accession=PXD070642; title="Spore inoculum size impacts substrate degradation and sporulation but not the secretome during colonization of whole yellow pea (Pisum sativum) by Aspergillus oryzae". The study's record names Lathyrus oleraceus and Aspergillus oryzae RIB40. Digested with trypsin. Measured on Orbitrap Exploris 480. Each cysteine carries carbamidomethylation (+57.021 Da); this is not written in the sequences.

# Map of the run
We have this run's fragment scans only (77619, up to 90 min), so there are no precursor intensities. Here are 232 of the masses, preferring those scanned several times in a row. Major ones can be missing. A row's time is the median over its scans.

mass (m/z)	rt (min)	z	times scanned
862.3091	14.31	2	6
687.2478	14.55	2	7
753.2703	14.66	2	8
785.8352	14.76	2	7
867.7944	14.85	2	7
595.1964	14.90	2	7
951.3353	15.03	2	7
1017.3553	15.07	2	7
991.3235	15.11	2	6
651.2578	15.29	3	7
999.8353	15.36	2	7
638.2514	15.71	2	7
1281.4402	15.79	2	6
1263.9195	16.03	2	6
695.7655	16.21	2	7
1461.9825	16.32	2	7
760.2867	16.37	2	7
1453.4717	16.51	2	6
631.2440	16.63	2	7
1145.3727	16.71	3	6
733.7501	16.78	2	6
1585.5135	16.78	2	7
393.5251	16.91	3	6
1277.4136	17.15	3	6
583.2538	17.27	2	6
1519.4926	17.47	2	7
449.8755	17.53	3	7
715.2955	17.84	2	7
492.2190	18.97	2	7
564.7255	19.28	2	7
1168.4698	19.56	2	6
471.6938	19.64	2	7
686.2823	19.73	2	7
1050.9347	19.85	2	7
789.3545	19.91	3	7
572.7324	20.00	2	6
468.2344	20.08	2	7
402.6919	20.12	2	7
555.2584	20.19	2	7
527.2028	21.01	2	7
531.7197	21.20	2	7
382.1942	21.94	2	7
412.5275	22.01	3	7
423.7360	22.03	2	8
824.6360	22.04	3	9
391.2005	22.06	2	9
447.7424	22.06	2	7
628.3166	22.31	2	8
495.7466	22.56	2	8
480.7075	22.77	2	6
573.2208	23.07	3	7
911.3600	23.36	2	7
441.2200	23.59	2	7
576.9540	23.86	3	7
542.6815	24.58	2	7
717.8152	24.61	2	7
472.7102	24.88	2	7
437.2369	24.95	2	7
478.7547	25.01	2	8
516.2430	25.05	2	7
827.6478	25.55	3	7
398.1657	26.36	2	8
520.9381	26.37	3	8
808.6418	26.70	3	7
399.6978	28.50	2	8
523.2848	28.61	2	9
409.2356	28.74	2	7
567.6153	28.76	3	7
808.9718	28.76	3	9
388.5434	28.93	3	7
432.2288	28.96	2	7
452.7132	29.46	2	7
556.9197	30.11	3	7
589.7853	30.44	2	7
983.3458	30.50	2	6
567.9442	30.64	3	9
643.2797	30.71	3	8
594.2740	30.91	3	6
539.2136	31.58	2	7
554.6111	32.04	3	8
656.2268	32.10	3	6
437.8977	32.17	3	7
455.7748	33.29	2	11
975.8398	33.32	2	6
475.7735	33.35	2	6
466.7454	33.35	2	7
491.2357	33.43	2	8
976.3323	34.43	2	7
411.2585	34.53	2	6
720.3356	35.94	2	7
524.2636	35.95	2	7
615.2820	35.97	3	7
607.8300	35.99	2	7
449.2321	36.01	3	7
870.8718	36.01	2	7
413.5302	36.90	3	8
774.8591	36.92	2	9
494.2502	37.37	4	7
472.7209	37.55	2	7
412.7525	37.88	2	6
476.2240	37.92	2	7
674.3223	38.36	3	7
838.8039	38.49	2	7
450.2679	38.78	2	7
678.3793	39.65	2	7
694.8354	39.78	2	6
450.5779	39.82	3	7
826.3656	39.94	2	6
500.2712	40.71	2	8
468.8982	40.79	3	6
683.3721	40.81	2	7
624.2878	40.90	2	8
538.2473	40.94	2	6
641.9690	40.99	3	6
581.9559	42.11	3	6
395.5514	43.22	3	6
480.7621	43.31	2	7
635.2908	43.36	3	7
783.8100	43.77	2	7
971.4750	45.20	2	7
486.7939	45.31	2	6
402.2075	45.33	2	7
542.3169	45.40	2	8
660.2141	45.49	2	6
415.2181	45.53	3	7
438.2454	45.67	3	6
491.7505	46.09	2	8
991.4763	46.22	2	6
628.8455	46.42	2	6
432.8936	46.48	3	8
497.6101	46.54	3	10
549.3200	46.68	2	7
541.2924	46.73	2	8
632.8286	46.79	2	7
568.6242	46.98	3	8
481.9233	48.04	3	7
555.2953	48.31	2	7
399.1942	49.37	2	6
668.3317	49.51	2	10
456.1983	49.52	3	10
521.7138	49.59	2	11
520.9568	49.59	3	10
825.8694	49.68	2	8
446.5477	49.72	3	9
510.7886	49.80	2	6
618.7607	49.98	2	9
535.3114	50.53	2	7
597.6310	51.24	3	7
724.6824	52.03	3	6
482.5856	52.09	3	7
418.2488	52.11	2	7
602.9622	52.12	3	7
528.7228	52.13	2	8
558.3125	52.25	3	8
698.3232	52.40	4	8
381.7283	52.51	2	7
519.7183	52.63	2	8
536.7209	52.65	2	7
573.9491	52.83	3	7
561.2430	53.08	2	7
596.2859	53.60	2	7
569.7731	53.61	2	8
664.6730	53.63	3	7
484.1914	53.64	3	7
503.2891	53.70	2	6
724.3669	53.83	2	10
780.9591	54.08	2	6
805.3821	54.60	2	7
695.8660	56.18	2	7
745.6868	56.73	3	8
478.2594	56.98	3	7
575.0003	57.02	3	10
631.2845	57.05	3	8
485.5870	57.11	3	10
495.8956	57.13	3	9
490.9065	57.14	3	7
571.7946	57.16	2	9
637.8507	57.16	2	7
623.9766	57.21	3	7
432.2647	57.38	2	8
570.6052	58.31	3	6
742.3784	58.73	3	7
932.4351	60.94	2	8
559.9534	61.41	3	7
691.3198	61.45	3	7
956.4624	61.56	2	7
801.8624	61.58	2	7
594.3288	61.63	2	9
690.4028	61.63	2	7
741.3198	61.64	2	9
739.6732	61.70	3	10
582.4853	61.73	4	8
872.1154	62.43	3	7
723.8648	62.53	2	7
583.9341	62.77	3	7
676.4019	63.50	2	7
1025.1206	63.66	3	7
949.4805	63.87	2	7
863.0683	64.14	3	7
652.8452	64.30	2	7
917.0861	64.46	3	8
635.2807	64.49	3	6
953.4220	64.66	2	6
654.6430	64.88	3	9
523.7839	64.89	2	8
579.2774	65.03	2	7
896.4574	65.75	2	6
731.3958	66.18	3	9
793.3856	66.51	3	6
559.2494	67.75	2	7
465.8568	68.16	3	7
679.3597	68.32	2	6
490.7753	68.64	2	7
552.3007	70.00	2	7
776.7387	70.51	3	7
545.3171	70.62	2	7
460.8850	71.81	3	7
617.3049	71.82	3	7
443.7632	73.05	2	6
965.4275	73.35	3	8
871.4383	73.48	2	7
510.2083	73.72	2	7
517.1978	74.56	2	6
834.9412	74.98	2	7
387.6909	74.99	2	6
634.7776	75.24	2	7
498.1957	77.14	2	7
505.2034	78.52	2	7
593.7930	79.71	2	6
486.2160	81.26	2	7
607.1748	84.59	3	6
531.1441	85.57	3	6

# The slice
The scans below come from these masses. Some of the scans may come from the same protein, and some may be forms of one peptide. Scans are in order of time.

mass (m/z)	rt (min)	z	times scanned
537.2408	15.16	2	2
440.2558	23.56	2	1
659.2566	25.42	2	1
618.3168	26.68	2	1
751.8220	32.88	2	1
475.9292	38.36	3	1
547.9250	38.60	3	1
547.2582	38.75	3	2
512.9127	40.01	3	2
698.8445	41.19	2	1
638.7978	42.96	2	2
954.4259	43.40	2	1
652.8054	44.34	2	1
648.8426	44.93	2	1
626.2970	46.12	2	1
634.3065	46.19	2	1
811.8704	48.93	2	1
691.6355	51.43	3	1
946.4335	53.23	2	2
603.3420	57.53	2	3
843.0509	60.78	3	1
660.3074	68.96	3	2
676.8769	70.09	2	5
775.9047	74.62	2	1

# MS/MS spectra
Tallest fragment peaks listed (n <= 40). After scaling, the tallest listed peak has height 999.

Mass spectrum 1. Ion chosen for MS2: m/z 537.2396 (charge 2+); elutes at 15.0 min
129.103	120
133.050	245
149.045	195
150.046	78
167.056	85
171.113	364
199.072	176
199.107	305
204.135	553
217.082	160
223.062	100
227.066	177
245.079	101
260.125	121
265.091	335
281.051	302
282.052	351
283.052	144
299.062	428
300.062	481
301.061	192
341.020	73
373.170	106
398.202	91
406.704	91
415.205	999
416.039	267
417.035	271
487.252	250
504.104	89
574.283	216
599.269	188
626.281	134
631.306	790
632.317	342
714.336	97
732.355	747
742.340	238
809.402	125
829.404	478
Peptide: EDPTGSAPDGK (near certain, 99%)
From: DNA, SC023 (AO090023000603, Q2UH34)
What each peak is: 129.103 -> y1-H2O | 171.113 -> internal PT-CO | 199.107 -> internal PT | 204.135 -> y2 | 217.082 -> a2 | 227.066 -> b2-H2O | 245.079 -> b2 | 398.202 -> y4-H2O | 415.205 -> y9(2+) | 487.252 -> y5 | 574.283 -> y6 | 631.306 -> y7 | 714.336 -> y8-H2O | 732.355 -> y8 | 829.404 -> y9

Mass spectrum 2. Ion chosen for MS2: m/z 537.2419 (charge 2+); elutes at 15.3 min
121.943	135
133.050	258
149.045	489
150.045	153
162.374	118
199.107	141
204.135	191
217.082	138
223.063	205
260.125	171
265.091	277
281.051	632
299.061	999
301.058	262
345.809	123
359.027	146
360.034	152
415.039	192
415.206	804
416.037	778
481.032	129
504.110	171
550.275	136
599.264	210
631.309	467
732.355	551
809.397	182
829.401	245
The same precursor as scan 1 and at about the same time. Shared peaks include that scan's y2, y7, y8, y9 and y9(2+).
Peptide: EDPTGSAPDGK (very likely, 90%)
From: DNA, SC023 (AO090023000603, Q2UH34)
What each peak is: 204.135 -> y2 | 217.082 -> a2 | 415.206 -> y9(2+) | 631.309 -> y7 | 732.355 -> y8 | 829.401 -> y9

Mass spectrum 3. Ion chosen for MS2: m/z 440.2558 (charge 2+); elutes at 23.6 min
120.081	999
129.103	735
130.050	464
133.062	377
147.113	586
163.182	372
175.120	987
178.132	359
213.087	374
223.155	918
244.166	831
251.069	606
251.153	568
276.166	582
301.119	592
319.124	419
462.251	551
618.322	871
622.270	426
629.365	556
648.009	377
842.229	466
Peptide: none found

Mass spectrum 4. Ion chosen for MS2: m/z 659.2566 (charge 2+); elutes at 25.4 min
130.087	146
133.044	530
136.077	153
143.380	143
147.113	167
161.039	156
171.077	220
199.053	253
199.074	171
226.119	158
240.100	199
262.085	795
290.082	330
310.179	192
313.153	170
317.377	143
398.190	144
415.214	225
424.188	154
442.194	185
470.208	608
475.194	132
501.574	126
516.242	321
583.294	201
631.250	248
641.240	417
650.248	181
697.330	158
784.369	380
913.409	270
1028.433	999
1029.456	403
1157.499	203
Peptide: CEDESNLCYK (near certain, 99%)
From: Carboxypeptidase Y homolog A (cpyA, Q2TYA1)
What each peak is: 130.087 -> y1-NH3 | 133.044 -> a1 | 136.077 -> Y immonium | 147.113 -> y1 | 262.085 -> a2 | 290.082 -> b2 | 310.179 -> y2 | 470.208 -> y3 | 583.294 -> y4 | 650.248 -> p-H2O(2+) | 697.330 -> y5 | 784.369 -> y6 | 913.409 -> y7 | 1028.433 -> y8 | 1157.499 -> y9

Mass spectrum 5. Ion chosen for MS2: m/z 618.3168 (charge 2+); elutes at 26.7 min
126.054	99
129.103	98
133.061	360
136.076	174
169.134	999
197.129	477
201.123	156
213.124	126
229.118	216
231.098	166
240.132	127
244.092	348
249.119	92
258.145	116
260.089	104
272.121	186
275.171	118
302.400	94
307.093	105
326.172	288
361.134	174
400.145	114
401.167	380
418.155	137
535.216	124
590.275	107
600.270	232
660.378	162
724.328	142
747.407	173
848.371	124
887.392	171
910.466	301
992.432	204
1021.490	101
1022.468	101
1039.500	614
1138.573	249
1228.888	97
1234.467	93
Peptide: PVEYSSGQLQK (near certain, 99%)
From: DNA, SC020 (AO090020000715, Q2U3K8)
What each peak is: 129.103 -> y1-H2O | 136.076 -> Y immonium | 169.134 -> a2 | 197.129 -> b2 | 201.123 -> internal VE-CO | 229.118 -> internal VE | 258.145 -> y2-NH3 | 275.171 -> y2 | 326.172 -> b3 | 660.378 -> y6 | 747.407 -> y7 | 848.371 -> b8 | 910.466 -> y8 | 1021.490 -> y9-H2O | 1022.468 -> y9-NH3 | 1039.500 -> y9 | 1138.573 -> y10

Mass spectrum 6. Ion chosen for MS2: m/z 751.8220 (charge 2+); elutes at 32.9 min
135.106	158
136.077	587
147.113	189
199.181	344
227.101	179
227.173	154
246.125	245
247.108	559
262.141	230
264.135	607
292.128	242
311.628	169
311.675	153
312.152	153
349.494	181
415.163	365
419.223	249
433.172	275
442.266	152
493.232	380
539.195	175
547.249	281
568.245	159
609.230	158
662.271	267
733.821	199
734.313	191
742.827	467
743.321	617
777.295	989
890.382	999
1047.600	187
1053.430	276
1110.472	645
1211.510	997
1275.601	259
Peptide: QYTGYLDDNGNDK (near certain, 99%)
From: Carboxypeptidase Y homolog A (cpyA, Q2TYA1)
What each peak is: 136.077 -> Y immonium | 147.113 -> y1 | 262.141 -> y2 | 264.135 -> a2 | 292.128 -> b2 | 433.172 -> b4-NH3 | 547.249 -> y5 | 662.271 -> y6 | 742.827 -> p-H2O(2+) | 743.321 -> p-NH3(2+) | 777.295 -> y7 | 890.382 -> y8 | 1053.430 -> y9 | 1110.472 -> y10 | 1211.510 -> y11

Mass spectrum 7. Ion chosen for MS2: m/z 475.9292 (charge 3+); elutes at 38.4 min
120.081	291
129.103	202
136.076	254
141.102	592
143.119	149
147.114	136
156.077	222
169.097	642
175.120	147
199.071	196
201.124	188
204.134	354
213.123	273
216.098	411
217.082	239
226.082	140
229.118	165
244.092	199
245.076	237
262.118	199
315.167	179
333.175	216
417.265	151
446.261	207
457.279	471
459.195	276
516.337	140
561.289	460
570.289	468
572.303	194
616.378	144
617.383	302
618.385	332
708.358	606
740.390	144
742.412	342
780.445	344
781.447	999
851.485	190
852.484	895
Peptide: KADPSALGIDPNVK selected as M+1 (near certain, 99%)
From: Carboxypeptidase Y homolog A (cpyA, Q2TYA1)
What each peak is: 129.103 -> y1-H2O | 147.114 -> y1 | 315.167 -> b3 | 457.279 -> y4 | 570.289 -> b6 | 572.303 -> y5 | 740.390 -> b8 | 742.412 -> y7

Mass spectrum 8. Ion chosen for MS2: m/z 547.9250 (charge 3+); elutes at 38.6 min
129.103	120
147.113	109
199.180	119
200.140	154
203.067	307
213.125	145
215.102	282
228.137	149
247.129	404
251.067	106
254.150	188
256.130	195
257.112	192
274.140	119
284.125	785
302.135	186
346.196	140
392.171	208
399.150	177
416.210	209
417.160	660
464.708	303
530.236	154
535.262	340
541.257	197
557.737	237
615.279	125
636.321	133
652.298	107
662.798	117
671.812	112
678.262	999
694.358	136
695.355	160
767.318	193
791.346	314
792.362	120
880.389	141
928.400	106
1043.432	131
Peptide: QGINLADHIGNDCGR selected as M+2 (very likely, 85%)
From: DNA, SC012 (AO090012000125, Q2UDL7)
What each peak is: 392.171 -> y3 | 416.210 -> b8-H2O(2+) | 464.708 -> y8(2+) | 541.257 -> p-H2O(3+) | 557.737 -> y10(2+) | 678.262 -> y6 | 694.358 -> b7-H2O | 791.346 -> y7 | 928.400 -> y8 | 1043.432 -> y9

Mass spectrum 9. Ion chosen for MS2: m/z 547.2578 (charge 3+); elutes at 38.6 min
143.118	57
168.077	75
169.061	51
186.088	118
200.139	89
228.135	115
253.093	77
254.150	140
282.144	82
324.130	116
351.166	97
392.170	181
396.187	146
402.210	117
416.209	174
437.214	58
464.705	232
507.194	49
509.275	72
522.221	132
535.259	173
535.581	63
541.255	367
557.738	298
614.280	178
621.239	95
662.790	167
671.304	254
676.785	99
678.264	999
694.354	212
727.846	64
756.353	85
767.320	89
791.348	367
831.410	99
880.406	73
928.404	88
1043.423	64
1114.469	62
Peptide: QGINLADHIGNDCGR (near certain, 99%)
From: DNA, SC012 (AO090012000125, Q2UDL7)
What each peak is: 168.077 -> b2-H2O | 169.061 -> b2-NH3 | 186.088 -> b2 | 200.139 -> internal IN-CO | 228.135 -> internal IN | 253.093 -> internal DH | 282.144 -> b3-NH3 | 324.130 -> internal ADH | 392.170 -> y3 | 396.187 -> b4-NH3 | 416.209 -> b8-H2O(2+) | 437.214 -> internal LADH | 464.705 -> y8(2+) | 507.194 -> y4 | 509.275 -> b5-NH3 | 522.221 -> y9(2+) | 541.255 -> p-H2O(3+) | 557.738 -> y10(2+) | 614.280 -> y11(2+) | 621.239 -> y5 | 662.790 -> y12-NH3(2+) | 671.304 -> y12(2+) | 678.264 -> y6 | 694.354 -> b7-H2O | 727.846 -> y13(2+) | 756.353 -> y14(2+) | 791.348 -> y7 | 831.410 -> b8-H2O | 928.404 -> y8 | 1043.423 -> y9 | 1114.469 -> y10

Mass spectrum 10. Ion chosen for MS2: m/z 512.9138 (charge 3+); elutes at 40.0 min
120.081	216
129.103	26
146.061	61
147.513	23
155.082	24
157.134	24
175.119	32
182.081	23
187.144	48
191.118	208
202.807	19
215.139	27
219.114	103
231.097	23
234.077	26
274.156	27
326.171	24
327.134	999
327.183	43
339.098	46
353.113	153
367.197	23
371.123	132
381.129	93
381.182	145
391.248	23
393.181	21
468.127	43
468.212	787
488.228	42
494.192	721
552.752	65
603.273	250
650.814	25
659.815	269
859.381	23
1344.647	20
Peptide: AFLTEVDGEDRER (near certain, 99%)
From: DNA, SC012 (AO090012000125, Q2UDL7)
What each peak is: 120.081 -> F immonium | 175.119 -> y1 | 191.118 -> a2 | 219.114 -> b2 | 381.182 -> y6(2+) | 488.228 -> y8(2+) | 552.752 -> y9(2+) | 603.273 -> y10(2+) | 650.814 -> y11-H2O(2+) | 659.815 -> y11(2+)

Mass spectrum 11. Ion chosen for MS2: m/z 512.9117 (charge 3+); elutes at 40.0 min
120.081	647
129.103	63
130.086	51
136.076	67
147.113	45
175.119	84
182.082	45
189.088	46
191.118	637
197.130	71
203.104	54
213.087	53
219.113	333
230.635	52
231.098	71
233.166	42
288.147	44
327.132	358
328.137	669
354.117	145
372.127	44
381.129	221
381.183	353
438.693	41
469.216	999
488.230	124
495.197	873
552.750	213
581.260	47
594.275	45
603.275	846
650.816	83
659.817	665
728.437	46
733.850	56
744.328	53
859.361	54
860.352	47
The same precursor as scan 10 and at about the same time. Recurring here: scan 10's b2, y1, y6(2+), y8(2+), y9(2+), y10(2+) and y11(2+).
Peptide: AFLTEVDGEDRER (near certain, 99%)
From: DNA, SC012 (AO090012000125, Q2UDL7)
What each peak is: 120.081 -> F immonium | 175.119 -> y1 | 191.118 -> a2 | 203.104 -> internal TE-CO | 213.087 -> internal TE-H2O | 219.113 -> b2 | 230.635 -> y3(2+) | 231.098 -> internal TE | 288.147 -> y4(2+) | 381.183 -> y6(2+) | 438.693 -> y7(2+) | 488.230 -> y8(2+) | 552.750 -> y9(2+) | 594.275 -> y10-H2O(2+) | 603.275 -> y10(2+) | 650.816 -> y11-H2O(2+) | 659.817 -> y11(2+) | 744.328 -> y6-NH3 | 859.361 -> y7-NH3

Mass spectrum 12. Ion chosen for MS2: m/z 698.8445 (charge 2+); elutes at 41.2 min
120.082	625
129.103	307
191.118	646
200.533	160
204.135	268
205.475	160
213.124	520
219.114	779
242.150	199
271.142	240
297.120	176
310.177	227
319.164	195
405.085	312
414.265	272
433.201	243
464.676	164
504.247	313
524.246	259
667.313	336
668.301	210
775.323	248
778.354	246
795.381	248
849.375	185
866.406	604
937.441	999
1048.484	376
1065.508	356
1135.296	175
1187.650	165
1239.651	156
Peptide: AFIQAAQYANDGK (near certain, 99%)
From: DNA, SC020 (AO090020000715, Q2U3K8)
What each peak is: 120.082 -> F immonium | 129.103 -> y1-H2O | 191.118 -> a2 | 204.135 -> y2 | 219.114 -> b2 | 242.150 -> internal IQ | 271.142 -> internal QAA | 319.164 -> y3 | 433.201 -> y4 | 504.247 -> y5 | 524.246 -> y10-H2O(2+) | 667.313 -> y6 | 778.354 -> y7-NH3 | 795.381 -> y7 | 849.375 -> y8-NH3 | 866.406 -> y8 | 937.441 -> y9 | 1048.484 -> y10-NH3 | 1065.508 -> y10

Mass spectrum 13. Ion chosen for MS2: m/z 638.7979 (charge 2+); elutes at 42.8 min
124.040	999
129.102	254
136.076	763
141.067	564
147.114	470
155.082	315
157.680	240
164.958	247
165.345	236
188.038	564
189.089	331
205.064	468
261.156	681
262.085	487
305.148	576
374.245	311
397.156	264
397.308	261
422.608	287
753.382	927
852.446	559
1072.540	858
Peptide: GM(+15.99)GYVSEYLNK (near certain, 99%)
From: Carboxypeptidase Y homolog A (cpyA, Q2TYA1)
What each peak is: 129.102 -> y1-H2O | 136.076 -> Y immonium | 141.067 -> b2-CH4SO | 147.114 -> y1 | 205.064 -> b2 | 261.156 -> y2 | 262.085 -> b3 | 374.245 -> y3 | 753.382 -> y6 | 852.446 -> y7 | 1072.540 -> y9

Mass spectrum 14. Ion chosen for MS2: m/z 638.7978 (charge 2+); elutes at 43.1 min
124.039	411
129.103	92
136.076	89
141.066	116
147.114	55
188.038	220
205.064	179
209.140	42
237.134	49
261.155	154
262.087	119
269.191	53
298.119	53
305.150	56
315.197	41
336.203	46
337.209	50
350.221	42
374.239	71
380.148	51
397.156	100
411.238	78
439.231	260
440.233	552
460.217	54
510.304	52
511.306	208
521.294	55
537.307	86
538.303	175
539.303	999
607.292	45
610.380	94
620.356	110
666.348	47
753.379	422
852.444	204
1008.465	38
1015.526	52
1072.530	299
Same precursor as scan 13 and at about the same time. Recurring here: scan 13's b2, b3, y1, y2, y3, y6, y7 and y9.
Peptide: GM(+15.99)GYVSEYLNK (near certain, 99%)
From: Carboxypeptidase Y homolog A (cpyA, Q2TYA1)
What each peak is: 129.103 -> y1-H2O | 136.076 -> Y immonium | 141.066 -> b2-CH4SO | 147.114 -> y1 | 205.064 -> b2 | 261.155 -> y2 | 262.087 -> b3 | 374.239 -> y3 | 380.148 -> internal SEY | 460.217 -> b5-CH4SO | 537.307 -> y4 | 666.348 -> y5 | 753.379 -> y6 | 852.444 -> y7 | 1015.526 -> y8 | 1072.530 -> y9

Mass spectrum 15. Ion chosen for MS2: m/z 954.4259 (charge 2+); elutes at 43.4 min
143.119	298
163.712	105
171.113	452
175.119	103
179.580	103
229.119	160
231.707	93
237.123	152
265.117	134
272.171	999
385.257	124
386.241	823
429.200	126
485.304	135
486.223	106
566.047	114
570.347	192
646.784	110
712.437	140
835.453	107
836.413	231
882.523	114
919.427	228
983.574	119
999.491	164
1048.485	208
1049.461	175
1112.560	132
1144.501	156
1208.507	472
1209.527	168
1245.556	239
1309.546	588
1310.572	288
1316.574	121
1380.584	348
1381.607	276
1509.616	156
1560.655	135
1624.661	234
Peptide: AVLDEATCESM(+15.99)DNALPR (near certain, 99%)
From: Carboxypeptidase Y homolog A (cpyA, Q2TYA1)
What each peak is: 143.119 -> a2 | 171.113 -> b2 | 175.119 -> y1 | 229.119 -> internal LD | 272.171 -> y2 | 385.257 -> y3 | 429.200 -> internal LDEA | 570.347 -> y5 | 919.427 -> y8 | 1048.485 -> y9 | 1144.501 -> y10-CH4SO | 1208.507 -> y10 | 1245.556 -> y11-CH4SO | 1309.546 -> y11 | 1380.584 -> y12 | 1509.616 -> y13 | 1560.655 -> y14-CH4SO | 1624.661 -> y14

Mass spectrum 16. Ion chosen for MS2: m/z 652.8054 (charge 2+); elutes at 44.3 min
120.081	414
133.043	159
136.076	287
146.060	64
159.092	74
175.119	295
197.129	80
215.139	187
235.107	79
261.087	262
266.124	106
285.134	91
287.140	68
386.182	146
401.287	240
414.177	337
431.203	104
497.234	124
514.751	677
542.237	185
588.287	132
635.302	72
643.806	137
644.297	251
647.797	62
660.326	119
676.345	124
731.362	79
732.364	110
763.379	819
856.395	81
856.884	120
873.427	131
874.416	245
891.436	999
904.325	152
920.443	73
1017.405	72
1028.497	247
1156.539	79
Peptide: (+42.01)-SFHQSCDLIR (near certain, 99%)
From: DNA, SC012 (AO090012000125, Q2UDL7)
What each peak is: 120.081 -> F immonium | 133.043 -> C(cam) immonium | 175.119 -> y1 | 266.124 -> internal HQ | 285.134 -> internal FH | 386.182 -> a3 | 401.287 -> y3 | 414.177 -> b3 | 514.751 -> y8(2+) | 542.237 -> b4 | 588.287 -> y9(2+) | 643.806 -> p-H2O(2+) | 644.297 -> p-NH3(2+) | 676.345 -> y5 | 763.379 -> y6 | 873.427 -> y7-H2O | 874.416 -> y7-NH3 | 891.436 -> y7 | 904.325 -> b7 | 1017.405 -> b8 | 1028.497 -> y8

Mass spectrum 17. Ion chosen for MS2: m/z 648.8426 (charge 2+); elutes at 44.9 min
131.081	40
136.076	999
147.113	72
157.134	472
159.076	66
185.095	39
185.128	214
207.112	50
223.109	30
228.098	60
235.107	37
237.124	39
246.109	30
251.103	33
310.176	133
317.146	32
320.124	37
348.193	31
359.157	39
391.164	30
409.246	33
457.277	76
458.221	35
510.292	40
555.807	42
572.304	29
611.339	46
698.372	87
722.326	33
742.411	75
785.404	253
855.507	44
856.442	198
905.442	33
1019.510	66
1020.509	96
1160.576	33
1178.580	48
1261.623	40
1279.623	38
Peptide: ADPSALGIDPNVK (very likely, 90%)
From: Carboxypeptidase Y homolog A (cpyA, Q2TYA1)
What each peak is: 147.113 -> y1 | 159.076 -> a2 | 457.277 -> y4 | 555.807 -> y11(2+) | 572.304 -> y5 | 742.411 -> y7

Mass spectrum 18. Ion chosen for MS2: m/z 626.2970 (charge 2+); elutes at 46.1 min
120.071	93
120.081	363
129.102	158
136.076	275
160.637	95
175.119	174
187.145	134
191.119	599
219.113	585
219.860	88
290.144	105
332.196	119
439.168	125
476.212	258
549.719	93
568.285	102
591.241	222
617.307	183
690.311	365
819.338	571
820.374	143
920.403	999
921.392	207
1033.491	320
Peptide: AFLTEVDGEDR (near certain, 99%)
From: DNA, SC012 (AO090012000125, Q2UDL7)
What each peak is: 120.081 -> F immonium | 175.119 -> y1 | 191.119 -> a2 | 219.113 -> b2 | 290.144 -> y2 | 332.196 -> b3 | 476.212 -> y4 | 591.241 -> y5 | 690.311 -> y6 | 819.338 -> y7 | 920.403 -> y8 | 1033.491 -> y9

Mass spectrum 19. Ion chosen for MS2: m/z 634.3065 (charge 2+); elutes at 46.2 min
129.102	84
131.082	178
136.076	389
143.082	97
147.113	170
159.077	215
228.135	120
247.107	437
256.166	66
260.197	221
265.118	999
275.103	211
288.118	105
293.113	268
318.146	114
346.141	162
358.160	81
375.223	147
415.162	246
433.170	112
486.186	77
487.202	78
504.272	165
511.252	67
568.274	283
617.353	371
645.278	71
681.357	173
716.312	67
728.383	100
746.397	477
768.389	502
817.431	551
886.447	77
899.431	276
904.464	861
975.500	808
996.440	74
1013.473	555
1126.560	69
Peptide: EYASAELEDLK (near certain, 99%)
From: Carboxypeptidase Y homolog A (cpyA, Q2TYA1)
What each peak is: 129.102 -> y1-H2O | 131.082 -> internal AS-CO | 136.076 -> Y immonium | 147.113 -> y1 | 159.077 -> internal AS | 260.197 -> y2 | 265.118 -> a2 | 275.103 -> b2-H2O | 288.118 -> internal SAE | 293.113 -> b2 | 346.141 -> b3-H2O | 358.160 -> internal LED | 375.223 -> y3 | 433.170 -> b4-H2O | 487.202 -> internal ELED | 504.272 -> y4 | 617.353 -> y5 | 728.383 -> y6-H2O | 746.397 -> y6 | 817.431 -> y7 | 886.447 -> y8-H2O | 904.464 -> y8 | 975.500 -> y9
Probably co-isolated: AAINMSLGGGYSK/2 at m/z 634.82, with 143.082 -> b2 | 256.166 -> b3 | 511.252 -> y5 | 568.274 -> y6 | 681.357 -> y7 | 768.389 -> y8 | 899.431 -> y9 | 1013.473 -> y10 | 1126.560 -> y11

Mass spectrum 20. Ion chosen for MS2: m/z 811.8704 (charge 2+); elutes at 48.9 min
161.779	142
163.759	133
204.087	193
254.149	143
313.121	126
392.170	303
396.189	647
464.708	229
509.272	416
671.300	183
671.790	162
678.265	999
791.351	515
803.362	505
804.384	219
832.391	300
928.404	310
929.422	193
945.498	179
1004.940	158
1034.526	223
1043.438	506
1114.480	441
Against scan 9, the neutral mass is about 17.03 Da lighter. Shared peaks include that scan's y3, y6, y7, y8, y8(2+), y9, y10 and y12(2+).
Peptide: (-17.03)-QGINLADHIGNDCGR (near certain, 99%)
From: DNA, SC012 (AO090012000125, Q2UDL7)
What each peak is: 254.149 -> a3 | 392.170 -> y3 | 396.189 -> b4 | 464.708 -> y8(2+) | 509.272 -> b5 | 671.300 -> y12(2+) | 678.265 -> y6 | 791.351 -> y7 | 803.362 -> p-NH3(2+) | 832.391 -> b8 | 928.404 -> y8 | 1043.438 -> y9 | 1114.480 -> y10

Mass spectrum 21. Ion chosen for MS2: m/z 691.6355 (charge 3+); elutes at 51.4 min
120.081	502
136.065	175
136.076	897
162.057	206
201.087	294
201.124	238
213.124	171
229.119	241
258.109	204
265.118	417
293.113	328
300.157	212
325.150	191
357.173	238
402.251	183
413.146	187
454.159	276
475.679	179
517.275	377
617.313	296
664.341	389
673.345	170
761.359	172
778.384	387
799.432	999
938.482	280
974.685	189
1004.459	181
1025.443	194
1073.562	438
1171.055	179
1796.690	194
Peptide: EAVGAEVGGYDSCNFDINR (very likely, 90%)
From: Carboxypeptidase Y homolog A (cpyA, Q2TYA1)
What each peak is: 120.081 -> F immonium | 136.076 -> Y immonium | 201.087 -> b2 | 201.124 -> internal EV-CO | 229.119 -> internal EV | 258.109 -> internal GAE | 300.157 -> b3 | 357.173 -> b4 | 402.251 -> y3 | 517.275 -> y4 | 664.341 -> y5 | 761.359 -> y6-NH3 | 778.384 -> y6 | 1025.443 -> y8

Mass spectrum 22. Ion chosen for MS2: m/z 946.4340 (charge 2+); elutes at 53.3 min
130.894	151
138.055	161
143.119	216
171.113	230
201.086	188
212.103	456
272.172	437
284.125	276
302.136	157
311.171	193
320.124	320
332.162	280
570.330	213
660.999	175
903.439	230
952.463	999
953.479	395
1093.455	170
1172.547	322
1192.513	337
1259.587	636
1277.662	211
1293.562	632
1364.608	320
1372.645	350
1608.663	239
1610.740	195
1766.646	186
Against scan 15, the neutral mass is about 15.98 Da lighter. The peaks in common include that scan's b2 and y2. Shifted by that mass: that scan's y8 to 903.439, y10 to 1192.513, y11 to 1293.562, y12 to 1364.608, y14 to 1608.663.
Peptide: AVLDEATCESMDNALPR (near certain, 99%)
From: Carboxypeptidase Y homolog A (cpyA, Q2TYA1)
What each peak is: 143.119 -> a2 | 171.113 -> b2 | 272.172 -> y2 | 284.125 -> internal EAT-H2O | 302.136 -> internal EAT | 903.439 -> y8 | 1192.513 -> y10 | 1293.562 -> y11 | 1364.608 -> y12 | 1608.663 -> y14

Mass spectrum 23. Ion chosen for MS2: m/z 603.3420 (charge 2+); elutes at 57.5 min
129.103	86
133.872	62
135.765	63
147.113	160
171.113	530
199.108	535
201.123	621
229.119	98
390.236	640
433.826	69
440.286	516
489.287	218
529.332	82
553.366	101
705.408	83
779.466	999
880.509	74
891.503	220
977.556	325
Peptide: DLPTPELPPVK (near certain, 99%)
From: DNA, SC023 (AO090023000603, Q2UH34)
What each peak is: 129.103 -> y1-H2O | 147.113 -> y1 | 171.113 -> internal PT-CO | 199.108 -> internal PT | 201.123 -> a2 | 229.119 -> b2 | 390.236 -> y7(2+) | 440.286 -> y4 | 489.287 -> y9(2+) | 553.366 -> y5 | 779.466 -> y7 | 880.509 -> y8 | 977.556 -> y9

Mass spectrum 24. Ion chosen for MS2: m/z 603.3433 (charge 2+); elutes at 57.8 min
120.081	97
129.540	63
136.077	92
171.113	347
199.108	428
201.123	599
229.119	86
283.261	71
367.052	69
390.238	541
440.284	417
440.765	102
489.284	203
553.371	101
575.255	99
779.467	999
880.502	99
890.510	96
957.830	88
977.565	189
The same precursor as scan 23 and at about the same time. Recurring here: scan 23's b2, y4, y5, y7, y7(2+), y8, y9 and y9(2+).
Peptide: DLPTPELPPVK (near certain, 99%)
From: DNA, SC023 (AO090023000603, Q2UH34)
What each peak is: 171.113 -> internal PT-CO | 199.108 -> internal PT | 201.123 -> a2 | 229.119 -> b2 | 390.238 -> y7(2+) | 440.284 -> y4 | 440.765 -> y8(2+) | 489.284 -> y9(2+) | 553.371 -> y5 | 779.467 -> y7 | 880.502 -> y8 | 977.565 -> y9

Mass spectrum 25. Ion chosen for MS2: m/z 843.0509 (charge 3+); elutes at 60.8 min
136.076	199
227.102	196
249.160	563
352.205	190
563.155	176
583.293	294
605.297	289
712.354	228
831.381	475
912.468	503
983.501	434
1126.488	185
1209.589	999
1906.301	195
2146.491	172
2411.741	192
Peptide: LYGGGHM(+15.99)VPM(+15.99)DQPEASLEFFNR (very likely, 90%)
From: Carboxypeptidase Y homolog A (cpyA, Q2TYA1)
What each peak is: 136.076 -> Y immonium | 227.102 -> internal PE | 249.160 -> a2 | 583.293 -> y4 | 605.297 -> y10(2+) | 712.354 -> y5 | 831.381 -> b8 | 912.468 -> y7 | 983.501 -> y8 | 1209.589 -> y10

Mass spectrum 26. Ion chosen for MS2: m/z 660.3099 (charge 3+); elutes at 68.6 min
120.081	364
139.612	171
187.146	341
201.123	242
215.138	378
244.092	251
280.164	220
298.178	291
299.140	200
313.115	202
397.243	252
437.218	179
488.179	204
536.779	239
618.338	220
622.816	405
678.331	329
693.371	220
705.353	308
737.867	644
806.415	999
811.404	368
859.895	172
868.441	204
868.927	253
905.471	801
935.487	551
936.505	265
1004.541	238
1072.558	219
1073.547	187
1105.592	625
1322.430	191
Peptide: GGENFTETAHEIELEFR (very likely, 90%)
From: DNA, SC012 (AO090012000125, Q2UDL7)
What each peak is: 120.081 -> F immonium | 244.092 -> b3 | 488.179 -> b5-NH3 | 536.779 -> y8(2+) | 622.816 -> y10(2+) | 678.331 -> y11-H2O(2+) | 693.371 -> y5 | 737.867 -> y12(2+) | 811.404 -> y13(2+) | 859.895 -> y14-NH3(2+) | 868.441 -> y14(2+) | 935.487 -> y7 | 1072.558 -> y8

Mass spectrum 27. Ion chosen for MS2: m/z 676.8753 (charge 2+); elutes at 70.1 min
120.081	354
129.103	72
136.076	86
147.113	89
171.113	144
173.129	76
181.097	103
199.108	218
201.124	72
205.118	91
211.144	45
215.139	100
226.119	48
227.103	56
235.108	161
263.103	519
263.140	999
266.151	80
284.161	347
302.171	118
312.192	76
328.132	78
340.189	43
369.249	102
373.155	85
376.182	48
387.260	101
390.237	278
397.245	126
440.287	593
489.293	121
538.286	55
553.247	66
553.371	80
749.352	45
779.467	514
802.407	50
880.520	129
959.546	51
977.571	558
Against scan 24, the neutral mass is about 147.06 Da heavier. The peaks in common include that scan's y4, y5, y7, y7(2+), y8, y9 and y9(2+). Shifted by that mass: that scan's b2 to 376.182 (b3 here).
Peptide: FDLPTPELPPVK (near certain, 99%)
From: DNA, SC023 (AO090023000603, Q2UH34)
What each peak is: 120.081 -> F immonium | 129.103 -> y1-H2O | 147.113 -> y1 | 171.113 -> internal PT-CO | 181.097 -> internal PT-H2O | 199.108 -> internal PT | 211.144 -> internal LP | 227.103 -> internal PE | 235.108 -> a2 | 263.103 -> b2 | 312.192 -> internal LPT | 340.189 -> internal PEL | 376.182 -> b3 | 390.237 -> y7(2+) | 440.287 -> y4 | 489.293 -> y9(2+) | 538.286 -> internal PTPEL | 553.371 -> y5 | 779.467 -> y7 | 880.520 -> y8 | 959.546 -> y9-H2O | 977.571 -> y9

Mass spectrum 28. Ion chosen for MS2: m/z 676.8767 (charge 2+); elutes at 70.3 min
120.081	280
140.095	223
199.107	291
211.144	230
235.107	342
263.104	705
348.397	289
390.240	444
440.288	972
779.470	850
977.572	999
The same precursor as scan 27 and at about the same time. Shared peaks include that scan's b2, y4, y7, y7(2+) and y9.
Peptide: FDLPTPELPPVK (very likely, 90%)
From: DNA, SC023 (AO090023000603, Q2UH34)
What each peak is: 120.081 -> F immonium | 199.107 -> internal PT | 211.144 -> internal LP | 235.107 -> a2 | 263.104 -> b2 | 390.240 -> y7(2+) | 440.288 -> y4 | 779.470 -> y7 | 977.572 -> y9

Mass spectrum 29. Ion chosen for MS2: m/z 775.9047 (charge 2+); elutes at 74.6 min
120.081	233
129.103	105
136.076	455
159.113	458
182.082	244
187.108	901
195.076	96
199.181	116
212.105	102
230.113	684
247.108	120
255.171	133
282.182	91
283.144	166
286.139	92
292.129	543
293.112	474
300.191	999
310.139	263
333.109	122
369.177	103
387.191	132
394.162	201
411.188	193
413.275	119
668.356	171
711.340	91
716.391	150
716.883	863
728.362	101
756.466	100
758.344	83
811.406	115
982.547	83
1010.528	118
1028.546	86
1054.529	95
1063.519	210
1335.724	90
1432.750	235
Peptide: SVLIGNGLTDGLTQY (very likely, 90%)
From: Carboxypeptidase Y homolog A (cpyA, Q2TYA1)
What each peak is: 136.076 -> Y immonium | 159.113 -> a2 | 182.082 -> y1 | 187.108 -> b2 | 212.105 -> internal TQ-H2O | 230.113 -> internal TQ | 282.182 -> b3-H2O | 286.139 -> internal DGL | 292.129 -> y2-H2O | 293.112 -> y2-NH3 | 300.191 -> b3 | 310.139 -> y2 | 387.191 -> internal GLTD | 394.162 -> y3-NH3 | 411.188 -> y3 | 413.275 -> b4 | 1010.528 -> b11-NH3 | 1063.519 -> y10-H2O

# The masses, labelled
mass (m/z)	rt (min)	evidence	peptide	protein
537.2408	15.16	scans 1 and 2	EDPTGSAPDGK	DNA, SC023 (Q2UH34)
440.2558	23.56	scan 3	unassigned	-
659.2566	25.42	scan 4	CEDESNLCYK	cpyA
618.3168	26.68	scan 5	PVEYSSGQLQK	DNA, SC020 (Q2U3K8)
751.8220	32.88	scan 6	QYTGYLDDNGNDK	cpyA
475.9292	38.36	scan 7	KADPSALGIDPNVK selected as M+1	cpyA
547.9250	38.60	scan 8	QGINLADHIGNDCGR selected as M+2	DNA, SC012 (Q2UDL7)
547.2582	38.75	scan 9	QGINLADHIGNDCGR	DNA, SC012 (Q2UDL7)
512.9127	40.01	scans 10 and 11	AFLTEVDGEDRER	DNA, SC012 (Q2UDL7)
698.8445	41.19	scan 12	AFIQAAQYANDGK	DNA, SC020 (Q2U3K8)
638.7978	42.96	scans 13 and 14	GM(+15.99)GYVSEYLNK	cpyA
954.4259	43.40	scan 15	AVLDEATCESM(+15.99)DNALPR	cpyA
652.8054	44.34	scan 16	(+42.01)-SFHQSCDLIR	DNA, SC012 (Q2UDL7)
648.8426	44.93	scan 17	ADPSALGIDPNVK	cpyA
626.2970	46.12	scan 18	AFLTEVDGEDR	DNA, SC012 (Q2UDL7)
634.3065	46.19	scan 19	EYASAELEDLK	cpyA
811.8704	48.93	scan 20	(-17.03)-QGINLADHIGNDCGR	DNA, SC012 (Q2UDL7)
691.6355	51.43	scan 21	EAVGAEVGGYDSCNFDINR	cpyA
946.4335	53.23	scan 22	AVLDEATCESMDNALPR	cpyA
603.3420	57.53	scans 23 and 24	DLPTPELPPVK	DNA, SC023 (Q2UH34)
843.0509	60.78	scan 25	LYGGGHM(+15.99)VPM(+15.99)DQPEASLEFFNR	cpyA
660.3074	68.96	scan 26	GGENFTETAHEIELEFR	DNA, SC012 (Q2UDL7)
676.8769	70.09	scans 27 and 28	FDLPTPELPPVK	DNA, SC023 (Q2UH34)
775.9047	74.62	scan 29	SVLIGNGLTDGLTQY	cpyA

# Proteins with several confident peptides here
- Scans 1, 2, 23, 24, 27 and 28: 3 peptides of DNA, SC023 (AO090023000603, Q2UH34). These scans cover residues 70-80 and 102-113 of its 300 residues.
- Scans 4, 6, 7, 13, 14, 15, 17, 19, 21, 22, 25 and 29: 10 peptides of Carboxypeptidase Y homolog A (cpyA, Q2TYA1). These scans cover residues 124-150, 290-304, 319-335, 381-401, 406-424, 479-489 and 514-535 of its 542 residues.
- Scans 5 and 12: 2 peptides of DNA, SC020 (AO090020000715, Q2U3K8). These scans cover residues 83-106 of its 196 residues.
- Scans 8, 9, 10, 11, 16, 18, 20 and 26: 5 peptides of DNA, SC012 (AO090012000125, Q2UDL7). These scans cover residues 2-11, 54-70 and 78-105 of its 146 residues.